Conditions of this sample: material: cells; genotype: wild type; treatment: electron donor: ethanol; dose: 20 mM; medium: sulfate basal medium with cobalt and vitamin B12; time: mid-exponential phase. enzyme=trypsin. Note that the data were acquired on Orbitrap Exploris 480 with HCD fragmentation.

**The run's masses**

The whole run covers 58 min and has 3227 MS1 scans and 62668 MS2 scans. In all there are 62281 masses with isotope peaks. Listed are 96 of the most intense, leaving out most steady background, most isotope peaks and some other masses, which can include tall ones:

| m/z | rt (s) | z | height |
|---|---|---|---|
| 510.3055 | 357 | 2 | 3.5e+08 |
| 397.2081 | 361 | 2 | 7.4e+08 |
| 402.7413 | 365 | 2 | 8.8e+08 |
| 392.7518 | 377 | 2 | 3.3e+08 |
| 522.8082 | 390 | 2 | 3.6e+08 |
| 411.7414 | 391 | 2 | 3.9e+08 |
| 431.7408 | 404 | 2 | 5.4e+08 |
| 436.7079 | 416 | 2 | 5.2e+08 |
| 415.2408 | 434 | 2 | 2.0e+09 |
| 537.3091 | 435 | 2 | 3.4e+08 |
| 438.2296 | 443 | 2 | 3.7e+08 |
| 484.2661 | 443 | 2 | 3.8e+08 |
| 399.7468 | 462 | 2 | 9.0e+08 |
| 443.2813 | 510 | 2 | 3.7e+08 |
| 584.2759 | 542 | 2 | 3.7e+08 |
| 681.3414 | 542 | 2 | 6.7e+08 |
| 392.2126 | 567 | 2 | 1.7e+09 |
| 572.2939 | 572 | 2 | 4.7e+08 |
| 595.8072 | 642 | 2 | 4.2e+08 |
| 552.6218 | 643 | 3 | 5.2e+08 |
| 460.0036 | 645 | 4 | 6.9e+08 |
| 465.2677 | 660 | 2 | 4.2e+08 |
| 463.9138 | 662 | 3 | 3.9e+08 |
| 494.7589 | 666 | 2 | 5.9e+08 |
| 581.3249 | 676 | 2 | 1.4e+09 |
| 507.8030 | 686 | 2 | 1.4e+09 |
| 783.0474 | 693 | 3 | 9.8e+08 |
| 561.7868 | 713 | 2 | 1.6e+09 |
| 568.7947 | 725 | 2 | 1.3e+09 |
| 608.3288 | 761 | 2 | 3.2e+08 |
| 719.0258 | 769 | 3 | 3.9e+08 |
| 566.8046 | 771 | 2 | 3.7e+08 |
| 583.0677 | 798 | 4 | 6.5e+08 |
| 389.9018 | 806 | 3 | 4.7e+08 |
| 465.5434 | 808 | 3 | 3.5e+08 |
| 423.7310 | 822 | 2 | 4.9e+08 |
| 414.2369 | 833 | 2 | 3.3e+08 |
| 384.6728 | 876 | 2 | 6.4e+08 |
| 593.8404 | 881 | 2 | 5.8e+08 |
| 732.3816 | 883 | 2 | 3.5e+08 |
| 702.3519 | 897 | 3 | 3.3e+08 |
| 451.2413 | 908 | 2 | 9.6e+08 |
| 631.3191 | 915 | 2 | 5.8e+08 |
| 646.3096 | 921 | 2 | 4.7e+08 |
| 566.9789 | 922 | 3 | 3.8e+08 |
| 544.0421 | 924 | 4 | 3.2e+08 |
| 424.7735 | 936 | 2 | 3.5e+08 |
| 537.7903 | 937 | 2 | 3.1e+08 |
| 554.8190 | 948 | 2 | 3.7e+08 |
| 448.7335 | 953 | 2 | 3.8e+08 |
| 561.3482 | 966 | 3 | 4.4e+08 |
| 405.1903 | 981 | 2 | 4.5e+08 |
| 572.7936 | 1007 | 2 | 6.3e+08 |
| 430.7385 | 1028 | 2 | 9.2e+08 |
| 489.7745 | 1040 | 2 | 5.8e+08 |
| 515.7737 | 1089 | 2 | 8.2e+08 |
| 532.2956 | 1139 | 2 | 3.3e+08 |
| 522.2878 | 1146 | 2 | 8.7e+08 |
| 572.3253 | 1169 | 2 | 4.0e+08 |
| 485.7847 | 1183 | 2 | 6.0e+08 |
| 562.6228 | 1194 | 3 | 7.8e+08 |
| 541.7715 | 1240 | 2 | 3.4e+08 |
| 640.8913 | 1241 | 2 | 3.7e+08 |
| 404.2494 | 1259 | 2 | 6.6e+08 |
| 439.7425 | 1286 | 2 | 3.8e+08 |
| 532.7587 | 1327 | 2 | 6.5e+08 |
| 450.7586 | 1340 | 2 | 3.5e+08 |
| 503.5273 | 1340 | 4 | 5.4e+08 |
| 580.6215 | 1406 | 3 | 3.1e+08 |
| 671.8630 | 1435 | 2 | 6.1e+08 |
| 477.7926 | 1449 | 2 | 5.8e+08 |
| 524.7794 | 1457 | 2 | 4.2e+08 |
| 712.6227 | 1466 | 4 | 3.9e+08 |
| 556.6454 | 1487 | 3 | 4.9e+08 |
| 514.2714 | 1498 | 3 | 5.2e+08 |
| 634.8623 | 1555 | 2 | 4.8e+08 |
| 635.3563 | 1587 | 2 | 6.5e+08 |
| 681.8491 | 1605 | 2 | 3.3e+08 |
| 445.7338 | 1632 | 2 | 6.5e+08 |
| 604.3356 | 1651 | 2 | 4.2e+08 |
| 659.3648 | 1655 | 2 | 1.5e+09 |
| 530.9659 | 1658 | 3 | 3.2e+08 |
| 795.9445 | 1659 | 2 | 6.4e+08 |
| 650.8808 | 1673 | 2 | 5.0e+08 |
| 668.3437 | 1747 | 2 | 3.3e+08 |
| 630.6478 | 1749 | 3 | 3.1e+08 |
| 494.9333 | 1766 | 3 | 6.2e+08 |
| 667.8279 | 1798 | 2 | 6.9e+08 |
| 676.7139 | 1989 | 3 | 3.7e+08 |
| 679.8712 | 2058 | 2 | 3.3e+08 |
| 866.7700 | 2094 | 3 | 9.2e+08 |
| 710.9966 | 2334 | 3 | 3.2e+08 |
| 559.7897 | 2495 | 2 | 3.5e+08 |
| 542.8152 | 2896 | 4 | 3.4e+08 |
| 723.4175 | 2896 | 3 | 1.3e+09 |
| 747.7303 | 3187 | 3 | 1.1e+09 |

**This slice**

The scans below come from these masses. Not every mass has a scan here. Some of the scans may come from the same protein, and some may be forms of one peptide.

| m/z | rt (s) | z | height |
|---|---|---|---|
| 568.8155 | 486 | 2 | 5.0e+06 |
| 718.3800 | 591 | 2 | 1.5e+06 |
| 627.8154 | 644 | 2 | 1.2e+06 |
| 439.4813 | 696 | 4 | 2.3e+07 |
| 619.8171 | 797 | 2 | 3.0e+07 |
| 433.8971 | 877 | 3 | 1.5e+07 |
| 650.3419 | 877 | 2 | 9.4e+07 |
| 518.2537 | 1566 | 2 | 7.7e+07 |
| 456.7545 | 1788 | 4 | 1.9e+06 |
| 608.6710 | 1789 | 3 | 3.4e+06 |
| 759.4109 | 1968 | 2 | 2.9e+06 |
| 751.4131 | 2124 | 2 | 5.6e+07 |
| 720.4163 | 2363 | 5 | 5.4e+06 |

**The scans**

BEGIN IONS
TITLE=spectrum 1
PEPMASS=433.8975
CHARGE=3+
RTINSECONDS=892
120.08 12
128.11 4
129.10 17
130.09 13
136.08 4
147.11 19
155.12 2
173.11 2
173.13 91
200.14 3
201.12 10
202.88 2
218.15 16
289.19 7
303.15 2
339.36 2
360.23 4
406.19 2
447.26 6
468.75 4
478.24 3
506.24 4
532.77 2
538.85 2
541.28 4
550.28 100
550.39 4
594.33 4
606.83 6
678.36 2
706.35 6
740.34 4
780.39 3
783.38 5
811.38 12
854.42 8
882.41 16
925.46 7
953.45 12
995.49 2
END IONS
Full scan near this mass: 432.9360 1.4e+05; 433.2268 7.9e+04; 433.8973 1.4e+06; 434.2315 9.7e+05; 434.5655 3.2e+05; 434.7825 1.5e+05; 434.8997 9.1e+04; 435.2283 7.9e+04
What each peak is: 147.11 -> y1, 218.15 -> y2, 289.19 -> y3, 360.23 -> y4, 447.26 -> y5, 594.33 -> y6, 780.39 -> y8, 468.75 -> y9^2, 550.28 -> y10^2, 606.83 -> y11^2, 201.12 -> b2, 706.35 -> b6, 129.10 -> y1-H2O, 130.09 -> y1-NH3, 200.14 -> y2-H2O, 541.28 -> y10-H2O^2, 532.77 -> b10-H2O^2, 173.13 -> a2, 678.36 -> a6, 506.24 -> int YRGE, 120.08 -> immonium F, 136.08 -> immonium Y
Proposed sequence: SIYRGEFSAAAK
Confidence: almost certain, 99%
Source protein: Menaquinol oxidoreductase (C3Y92_18540, A0A4P6HUG8, Solidesulfovibrio carbinolicus)

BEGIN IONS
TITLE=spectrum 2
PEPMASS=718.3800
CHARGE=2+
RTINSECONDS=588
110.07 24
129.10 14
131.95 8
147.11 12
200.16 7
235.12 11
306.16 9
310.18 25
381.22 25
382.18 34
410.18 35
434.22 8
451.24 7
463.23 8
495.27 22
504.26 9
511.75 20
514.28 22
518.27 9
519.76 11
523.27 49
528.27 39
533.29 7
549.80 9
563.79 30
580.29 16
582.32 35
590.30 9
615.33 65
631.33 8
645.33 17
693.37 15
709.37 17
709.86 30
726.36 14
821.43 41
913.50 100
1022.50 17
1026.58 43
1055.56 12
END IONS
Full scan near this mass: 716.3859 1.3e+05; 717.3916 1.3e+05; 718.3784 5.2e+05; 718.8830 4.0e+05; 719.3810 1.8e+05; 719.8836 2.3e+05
What each peak is: 147.11 -> y1, 310.18 -> y2, 381.22 -> y3, 518.27 -> y4, 615.33 -> y5, 913.50 -> y8, 1026.58 -> y9, 582.32 -> y10^2, 410.18 -> b4, 523.27 -> b5, 580.29 -> b6, 693.37 -> b7, 821.43 -> b8, 1055.56 -> b10, 528.27 -> b10^2, 563.79 -> b11^2, 645.33 -> b12^2, 129.10 -> y1-H2O, 726.36 -> y6-NH3, 451.24 -> b9-NH3^2, 519.76 -> b10-NH3^2, 495.27 -> a5, 709.37 -> prec-H2O^2, 709.86 -> prec-NH3^2, 235.12 -> int PH, 306.16 -> int PHA, 434.22 -> int QPHA, 110.07 -> immonium H
Proposed sequence: TGNHLGIQPHAYK
Confidence: almost certain, 99%
Source protein: Menaquinol oxidoreductase (C3Y92_18540, A0A4P6HUG8, Solidesulfovibrio carbinolicus)

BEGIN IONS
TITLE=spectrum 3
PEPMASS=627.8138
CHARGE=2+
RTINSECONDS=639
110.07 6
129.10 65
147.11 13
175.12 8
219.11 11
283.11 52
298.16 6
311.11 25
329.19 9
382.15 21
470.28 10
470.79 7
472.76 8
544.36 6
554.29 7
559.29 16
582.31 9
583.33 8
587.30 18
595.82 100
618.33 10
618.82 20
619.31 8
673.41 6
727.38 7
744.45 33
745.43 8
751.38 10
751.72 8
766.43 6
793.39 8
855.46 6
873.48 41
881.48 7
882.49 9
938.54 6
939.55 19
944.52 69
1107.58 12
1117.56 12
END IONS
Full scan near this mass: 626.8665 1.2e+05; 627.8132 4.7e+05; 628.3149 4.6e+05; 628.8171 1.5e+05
What each peak is: 147.11 -> y1, 544.36 -> y5, 673.41 -> y6, 744.45 -> y7, 873.48 -> y8, 944.52 -> y9, 472.76 -> y9^2, 1107.58 -> y10, 554.29 -> y10^2, 311.11 -> b2, 382.15 -> b3, 129.10 -> y1-H2O, 283.11 -> a2, 595.82 -> prec-CH4SO^2, 618.82 -> prec-H2O^2, 619.31 -> prec-NH3^2, 470.28 -> int AERL
Proposed sequence: M[Oxidation]YAEAERLGAK
Confidence: almost certain, 99%
Source protein: Menaquinol oxidoreductase (C3Y92_18540, A0A4P6HUG8, Solidesulfovibrio carbinolicus)

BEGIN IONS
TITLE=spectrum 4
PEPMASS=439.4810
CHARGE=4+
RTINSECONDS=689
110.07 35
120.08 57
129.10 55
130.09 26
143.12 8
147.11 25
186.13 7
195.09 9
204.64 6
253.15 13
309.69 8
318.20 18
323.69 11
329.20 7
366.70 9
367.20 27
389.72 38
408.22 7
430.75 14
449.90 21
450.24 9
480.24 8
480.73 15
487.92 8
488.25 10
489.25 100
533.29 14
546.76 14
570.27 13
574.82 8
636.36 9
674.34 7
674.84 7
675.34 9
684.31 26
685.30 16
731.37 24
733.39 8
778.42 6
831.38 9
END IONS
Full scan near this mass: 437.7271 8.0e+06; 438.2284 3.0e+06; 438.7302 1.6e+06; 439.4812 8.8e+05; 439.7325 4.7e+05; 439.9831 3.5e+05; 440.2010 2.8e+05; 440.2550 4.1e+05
What each peak is: 147.11 -> y1, 408.22 -> y3, 489.25 -> y8^2, 546.76 -> y9^2, 195.09 -> b2, 778.42 -> b7, 389.72 -> b7^2, 674.34 -> b12^2, 449.90 -> b12^3, 731.37 -> b13^2, 487.92 -> b13^3, 129.10 -> y1-H2O, 130.09 -> y1-NH3, 480.24 -> y8-H2O^2, 480.73 -> y8-NH3^2, 533.29 -> b5-NH3, 323.69 -> b6-NH3^2, 186.13 -> int GK, 570.27 -> int PSRND, 684.31 -> int PSRNDN, 110.07 -> immonium H, 120.08 -> immonium F, 488.25 -> b13^3 isotope, 674.84 -> b12^2 isotope, 675.34 -> b12^2 2nd isotope
Proposed sequence: HGKLNLDPSRNDNFK
Confidence: highly likely, 90%
Source protein: Menaquinol oxidoreductase (C3Y92_18540, A0A4P6HUG8, Solidesulfovibrio carbinolicus)

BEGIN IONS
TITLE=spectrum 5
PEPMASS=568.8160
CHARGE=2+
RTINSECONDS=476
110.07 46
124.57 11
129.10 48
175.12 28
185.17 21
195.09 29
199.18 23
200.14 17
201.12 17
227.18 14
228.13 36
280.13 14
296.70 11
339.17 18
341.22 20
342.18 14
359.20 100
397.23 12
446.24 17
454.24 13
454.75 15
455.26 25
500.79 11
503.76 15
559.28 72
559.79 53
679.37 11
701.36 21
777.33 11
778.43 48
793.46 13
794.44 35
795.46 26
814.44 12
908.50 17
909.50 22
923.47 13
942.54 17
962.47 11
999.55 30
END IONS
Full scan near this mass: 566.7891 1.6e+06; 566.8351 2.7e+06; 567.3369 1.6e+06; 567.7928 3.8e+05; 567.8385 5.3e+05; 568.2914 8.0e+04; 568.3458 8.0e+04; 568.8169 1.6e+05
What each peak is: 175.12 -> y1, 359.20 -> y3, 701.36 -> y6, 814.44 -> y7, 942.54 -> y8, 999.55 -> y9, 195.09 -> b2, 778.43 -> b7, 342.18 -> y3-NH3, 341.22 -> int LNL, 110.07 -> immonium H
Proposed sequence: HGKLNLDPSR
Confidence: almost certain, 99%
Source protein: Menaquinol oxidoreductase (C3Y92_18540, A0A4P6HUG8, Solidesulfovibrio carbinolicus)

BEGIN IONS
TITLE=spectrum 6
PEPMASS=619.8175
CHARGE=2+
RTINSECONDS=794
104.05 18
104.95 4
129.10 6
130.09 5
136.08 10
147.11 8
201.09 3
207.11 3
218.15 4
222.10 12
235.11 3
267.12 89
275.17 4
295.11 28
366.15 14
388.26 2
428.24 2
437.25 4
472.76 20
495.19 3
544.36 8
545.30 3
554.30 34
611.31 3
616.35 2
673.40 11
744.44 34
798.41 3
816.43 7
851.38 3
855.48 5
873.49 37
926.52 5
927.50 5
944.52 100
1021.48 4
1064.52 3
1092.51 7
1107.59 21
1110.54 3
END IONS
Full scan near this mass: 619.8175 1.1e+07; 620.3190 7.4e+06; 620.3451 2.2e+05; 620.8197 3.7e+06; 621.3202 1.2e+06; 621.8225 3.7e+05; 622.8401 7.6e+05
Against scan 3, the neutral mass is about 15.99 Da lighter. Recurring here: scan 3's y5, y6, y7, y8, y9, y9^2, y10 and y10^2. Shifted by that mass: scan 3's b2 to 295.11, b3 to 366.15.
What each peak is: 147.11 -> y1, 218.15 -> y2, 275.17 -> y3, 388.26 -> y4, 544.36 -> y5, 673.40 -> y6, 744.44 -> y7, 873.49 -> y8, 437.25 -> y8^2, 944.52 -> y9, 472.76 -> y9^2, 1107.59 -> y10, 554.30 -> y10^2, 295.11 -> b2, 366.15 -> b3, 495.19 -> b4, 851.38 -> b7, 1021.48 -> b9, 1092.51 -> b10, 129.10 -> y1-H2O, 130.09 -> y1-NH3, 855.48 -> y8-H2O, 428.24 -> y8-H2O^2, 926.52 -> y9-H2O, 927.50 -> y9-NH3, 545.30 -> y10-H2O^2, 267.12 -> a2, 1064.52 -> a10, 201.09 -> int AE, 207.11 -> int YA-CO, 235.11 -> int YA, 104.05 -> immonium M, 136.08 -> immonium Y
Proposed sequence: MYAEAERLGAK
Confidence: almost certain, 99%
Source protein: Menaquinol oxidoreductase (C3Y92_18540, A0A4P6HUG8, Solidesulfovibrio carbinolicus)

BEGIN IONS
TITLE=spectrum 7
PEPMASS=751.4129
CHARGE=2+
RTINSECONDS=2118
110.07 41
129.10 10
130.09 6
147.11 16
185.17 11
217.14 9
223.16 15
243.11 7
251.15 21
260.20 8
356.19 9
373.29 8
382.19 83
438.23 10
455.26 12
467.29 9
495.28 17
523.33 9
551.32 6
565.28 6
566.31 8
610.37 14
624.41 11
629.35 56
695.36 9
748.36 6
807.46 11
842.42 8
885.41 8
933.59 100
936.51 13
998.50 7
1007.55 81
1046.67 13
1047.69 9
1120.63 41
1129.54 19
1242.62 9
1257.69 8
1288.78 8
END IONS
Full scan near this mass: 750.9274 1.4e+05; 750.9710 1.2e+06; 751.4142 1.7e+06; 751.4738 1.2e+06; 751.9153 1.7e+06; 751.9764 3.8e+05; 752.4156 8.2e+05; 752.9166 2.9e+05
What each peak is: 147.11 -> y1, 260.20 -> y2, 373.29 -> y3, 807.46 -> y7, 936.51 -> y8, 1007.55 -> y9, 1120.63 -> y10, 1257.69 -> y11, 629.35 -> y11^2, 382.19 -> b3, 495.28 -> b4, 566.31 -> b5, 695.36 -> b6, 842.42 -> b7, 1129.54 -> b10, 565.28 -> b10^2, 1242.62 -> b11, 129.10 -> y1-H2O, 130.09 -> y1-NH3, 217.14 -> a2, 223.16 -> int LH-CO, 251.15 -> int LH, 110.07 -> immonium H
Proposed sequence: MLHIAEFTADLIK
Confidence: almost certain, 99%
Source protein: Menaquinol oxidoreductase (C3Y92_18540, A0A4P6HUG8, Solidesulfovibrio carbinolicus)
Probable second peptide in the scan: VLGNALPLLPRPAAV (2+, m/z 750.97): 455.26 -> b5, 610.37 -> y6, 933.59 -> y9, 1046.67 -> y10, 1288.78 -> y13

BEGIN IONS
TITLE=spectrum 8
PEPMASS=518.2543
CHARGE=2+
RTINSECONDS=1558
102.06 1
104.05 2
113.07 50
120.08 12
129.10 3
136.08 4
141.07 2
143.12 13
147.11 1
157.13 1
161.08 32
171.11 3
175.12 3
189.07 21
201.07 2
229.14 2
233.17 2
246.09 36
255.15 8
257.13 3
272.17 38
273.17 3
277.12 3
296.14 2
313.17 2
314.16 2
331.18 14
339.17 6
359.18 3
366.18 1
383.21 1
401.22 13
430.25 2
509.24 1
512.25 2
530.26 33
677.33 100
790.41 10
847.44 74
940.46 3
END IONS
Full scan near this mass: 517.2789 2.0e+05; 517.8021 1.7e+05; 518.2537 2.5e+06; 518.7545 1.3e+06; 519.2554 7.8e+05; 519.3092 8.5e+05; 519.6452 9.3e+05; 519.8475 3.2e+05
What each peak is: 175.12 -> y1, 272.17 -> y2, 401.22 -> y3, 530.26 -> y4, 677.33 -> y5, 339.17 -> y5^2, 790.41 -> y6, 847.44 -> y7, 189.07 -> b2, 246.09 -> b3, 359.18 -> b4, 255.15 -> y2-NH3, 383.21 -> y3-H2O, 512.25 -> y4-H2O, 161.08 -> a2, 331.18 -> a4, 509.24 -> prec-H2O^2, 143.12 -> int GL-CO, 171.11 -> int GL, 277.12 -> int FE, 102.06 -> immonium E, 104.05 -> immonium M, 120.08 -> immonium F
Proposed sequence: GMGLFEEPR
Confidence: almost certain, 99%
Source protein: Menaquinol oxidoreductase (C3Y92_18540, A0A4P6HUG8, Solidesulfovibrio carbinolicus)

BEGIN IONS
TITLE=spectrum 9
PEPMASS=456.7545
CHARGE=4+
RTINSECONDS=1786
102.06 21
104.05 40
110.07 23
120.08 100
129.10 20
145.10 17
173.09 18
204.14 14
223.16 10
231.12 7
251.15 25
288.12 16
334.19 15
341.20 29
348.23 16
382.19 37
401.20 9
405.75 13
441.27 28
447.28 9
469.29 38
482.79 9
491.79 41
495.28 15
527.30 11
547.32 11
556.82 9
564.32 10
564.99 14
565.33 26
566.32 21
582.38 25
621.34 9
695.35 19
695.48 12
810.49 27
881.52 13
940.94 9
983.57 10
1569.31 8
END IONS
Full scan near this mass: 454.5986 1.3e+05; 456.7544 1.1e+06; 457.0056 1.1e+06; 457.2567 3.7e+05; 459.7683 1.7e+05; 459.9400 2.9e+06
Against scan 7, the neutral mass is about 322.18 Da heavier. The peaks in common include scan 7's b3, b4 and b5. Moved by the same mass: that scan's y1 to 469.29 (y4 here), y2 to 582.38 (y5 here).
What each peak is: 204.14 -> y2, 341.20 -> y3, 469.29 -> y4, 582.38 -> y5, 348.23 -> y6^2, 810.49 -> y7, 405.75 -> y7^2, 881.52 -> y8, 441.27 -> y8^2, 491.79 -> y9^2, 565.33 -> y10^2, 527.30 -> y14^3, 564.99 -> y15^3, 382.19 -> b3, 495.28 -> b4, 566.32 -> b5, 129.10 -> y1-H2O, 482.79 -> y9-H2O^2, 556.82 -> y10-NH3^2, 145.10 -> int TA-CO, 173.09 -> int TA, 223.16 -> int LH-CO, 251.15 -> int LH, 288.12 -> int TAD, 102.06 -> immonium E, 104.05 -> immonium M, 110.07 -> immonium H, 120.08 -> immonium F
Proposed sequence: MLHIAEFTADLIKHGK
Confidence: almost certain, 99%
Source protein: Menaquinol oxidoreductase (C3Y92_18540, A0A4P6HUG8, Solidesulfovibrio carbinolicus)

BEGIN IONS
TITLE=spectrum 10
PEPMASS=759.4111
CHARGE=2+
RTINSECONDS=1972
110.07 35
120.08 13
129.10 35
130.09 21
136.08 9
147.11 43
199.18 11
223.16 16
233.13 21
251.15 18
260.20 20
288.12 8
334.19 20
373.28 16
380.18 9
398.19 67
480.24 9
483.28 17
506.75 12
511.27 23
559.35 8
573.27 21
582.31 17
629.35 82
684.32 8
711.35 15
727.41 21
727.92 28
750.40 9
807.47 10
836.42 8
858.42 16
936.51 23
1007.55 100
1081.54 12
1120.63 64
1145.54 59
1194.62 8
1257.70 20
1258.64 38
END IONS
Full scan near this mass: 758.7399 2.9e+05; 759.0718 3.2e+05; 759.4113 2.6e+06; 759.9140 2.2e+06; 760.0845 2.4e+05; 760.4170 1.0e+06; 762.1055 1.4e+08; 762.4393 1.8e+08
Relative to scan 7, this peptide measures about 16.00 Da heavier. Shared peaks include scan 7's y2, y3, y7, y8, y9, y10, y11 and y11^2. Shifted by that mass: scan 7's b3 to 398.19, b4 to 511.27, b5 to 582.31, b6 to 711.35, b7 to 858.42.
What each peak is: 147.11 -> y1, 260.20 -> y2, 373.28 -> y3, 559.35 -> y5, 807.47 -> y7, 936.51 -> y8, 1007.55 -> y9, 1120.63 -> y10, 1257.70 -> y11, 629.35 -> y11^2, 398.19 -> b3, 511.27 -> b4, 582.31 -> b5, 711.35 -> b6, 858.42 -> b7, 480.24 -> b8^2, 1145.54 -> b10, 573.27 -> b10^2, 129.10 -> y1-H2O, 130.09 -> y1-NH3, 334.19 -> b3-CH4SO, 380.18 -> b3-H2O, 506.75 -> b9-H2O^2, 1081.54 -> b10-CH4SO, 1194.62 -> b11-CH4SO, 233.13 -> a2, 483.28 -> a4, 727.41 -> prec-CH4SO^2, 750.40 -> prec-H2O^2, 223.16 -> int LH-CO, 251.15 -> int LH, 288.12 -> int TAD, 110.07 -> immonium H, 120.08 -> immonium F, 727.92 -> prec-CH4SO^2 isotope
Proposed sequence: M[Oxidation]LHIAEFTADLIK
Confidence: almost certain, 99%
Source protein: Menaquinol oxidoreductase (C3Y92_18540, A0A4P6HUG8, Solidesulfovibrio carbinolicus)

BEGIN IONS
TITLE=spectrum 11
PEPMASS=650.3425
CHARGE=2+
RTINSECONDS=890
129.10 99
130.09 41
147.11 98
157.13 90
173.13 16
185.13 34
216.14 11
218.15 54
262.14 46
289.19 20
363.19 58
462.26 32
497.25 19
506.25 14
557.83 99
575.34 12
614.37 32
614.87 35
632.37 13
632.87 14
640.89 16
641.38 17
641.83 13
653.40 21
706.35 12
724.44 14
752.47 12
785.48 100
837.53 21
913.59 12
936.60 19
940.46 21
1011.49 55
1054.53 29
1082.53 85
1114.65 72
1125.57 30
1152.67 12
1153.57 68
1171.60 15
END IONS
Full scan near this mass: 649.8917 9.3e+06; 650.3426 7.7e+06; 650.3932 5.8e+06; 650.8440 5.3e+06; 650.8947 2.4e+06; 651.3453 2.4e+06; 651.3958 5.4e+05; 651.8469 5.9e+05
Same neutral mass as scan 1, at another charge and at about the same time. Recurring here: scan 1's b6, y1, y2 and y3.
What each peak is: 147.11 -> y1, 218.15 -> y2, 289.19 -> y3, 706.35 -> b6, 940.46 -> b8, 1011.49 -> b9, 506.25 -> b9^2, 1082.53 -> b10, 1153.57 -> b11, 129.10 -> y1-H2O, 130.09 -> y1-NH3, 497.25 -> b9-H2O^2, 173.13 -> a2, 1054.53 -> a10, 1125.57 -> a11, 641.83 -> prec-NH3^2
Proposed sequence: SIYRGEFSAAAK
Confidence: highly likely, 90%
Source protein: Menaquinol oxidoreductase (C3Y92_18540, A0A4P6HUG8, Solidesulfovibrio carbinolicus)
Probable second peptide in the scan: ALGGSKPLIVTDK (2+, m/z 649.89): 185.13 -> b2, 262.14 -> y2, 363.19 -> y3, 462.26 -> y4, 575.34 -> y5, 724.44 -> b8, 785.48 -> y7, 837.53 -> b9, 936.60 -> b10, 1114.65 -> y11, 1152.67 -> b12

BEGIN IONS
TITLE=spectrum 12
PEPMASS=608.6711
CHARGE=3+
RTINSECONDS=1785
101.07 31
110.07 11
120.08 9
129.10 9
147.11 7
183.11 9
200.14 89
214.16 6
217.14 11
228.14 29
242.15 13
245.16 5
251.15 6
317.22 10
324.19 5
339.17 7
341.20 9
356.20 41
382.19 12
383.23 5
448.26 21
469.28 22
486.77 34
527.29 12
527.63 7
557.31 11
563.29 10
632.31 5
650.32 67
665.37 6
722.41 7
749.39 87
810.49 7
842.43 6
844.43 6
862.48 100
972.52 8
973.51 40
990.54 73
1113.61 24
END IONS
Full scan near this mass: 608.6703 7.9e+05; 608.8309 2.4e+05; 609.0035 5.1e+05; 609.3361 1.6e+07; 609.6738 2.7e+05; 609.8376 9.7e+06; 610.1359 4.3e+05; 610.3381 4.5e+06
The same neutral mass as scan 9, at another charge and at about the same time. Shared peaks include that scan's b3, y3 and y7.
What each peak is: 147.11 -> y1, 341.20 -> y3, 810.49 -> y7, 665.37 -> y12^2, 382.19 -> b3, 842.43 -> b7, 129.10 -> y1-H2O, 217.14 -> a2, 110.07 -> immonium H, 120.08 -> immonium F
Proposed sequence: MLHIAEFTADLIKHGK
Confidence: highly likely, 90%
Source protein: Menaquinol oxidoreductase (C3Y92_18540, A0A4P6HUG8, Solidesulfovibrio carbinolicus)
Probable second peptide in the scan: NLQLVSDMGLK (2+, m/z 609.34): 228.14 -> b2, 317.22 -> y3, 356.20 -> b3, 448.26 -> y4, 469.28 -> b4, 563.29 -> y5, 650.32 -> y6, 749.39 -> y7, 862.48 -> y8, 990.54 -> y9

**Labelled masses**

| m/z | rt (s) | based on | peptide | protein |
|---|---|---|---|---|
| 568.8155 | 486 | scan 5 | HGKLNLDPSR | Menaquinol oxidoreductase (A0A4P6HUG8) |
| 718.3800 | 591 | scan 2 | TGNHLGIQPHAYK | Menaquinol oxidoreductase (A0A4P6HUG8) |
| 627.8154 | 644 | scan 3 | M[Oxidation]YAEAERLGAK | Menaquinol oxidoreductase (A0A4P6HUG8) |
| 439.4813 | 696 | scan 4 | HGKLNLDPSRNDNFK | Menaquinol oxidoreductase (A0A4P6HUG8) |
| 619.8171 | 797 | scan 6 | MYAEAERLGAK | Menaquinol oxidoreductase (A0A4P6HUG8) |
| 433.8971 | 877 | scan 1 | SIYRGEFSAAAK | Menaquinol oxidoreductase (A0A4P6HUG8) |
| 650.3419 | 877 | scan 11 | SIYRGEFSAAAK | Menaquinol oxidoreductase (A0A4P6HUG8) |
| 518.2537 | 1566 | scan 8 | GMGLFEEPR | Menaquinol oxidoreductase (A0A4P6HUG8) |
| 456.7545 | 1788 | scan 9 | MLHIAEFTADLIKHGK | Menaquinol oxidoreductase (A0A4P6HUG8) |
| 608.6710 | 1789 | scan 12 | MLHIAEFTADLIKHGK | Menaquinol oxidoreductase (A0A4P6HUG8) |
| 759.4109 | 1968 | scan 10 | M[Oxidation]LHIAEFTADLIK | Menaquinol oxidoreductase (A0A4P6HUG8) |
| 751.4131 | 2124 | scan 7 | MLHIAEFTADLIK | Menaquinol oxidoreductase (A0A4P6HUG8) |
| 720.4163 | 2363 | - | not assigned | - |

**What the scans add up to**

- Scans 1, 2, 3, 4, 5, 6, 7, 8, 9, 10, 11 and 12: 8 peptides of Menaquinol oxidoreductase (C3Y92_18540, A0A4P6HUG8, Solidesulfovibrio carbinolicus). These scans cover residues 124-135, 208-220, 309-319, 367-394 and 406-414 of its 537 residues.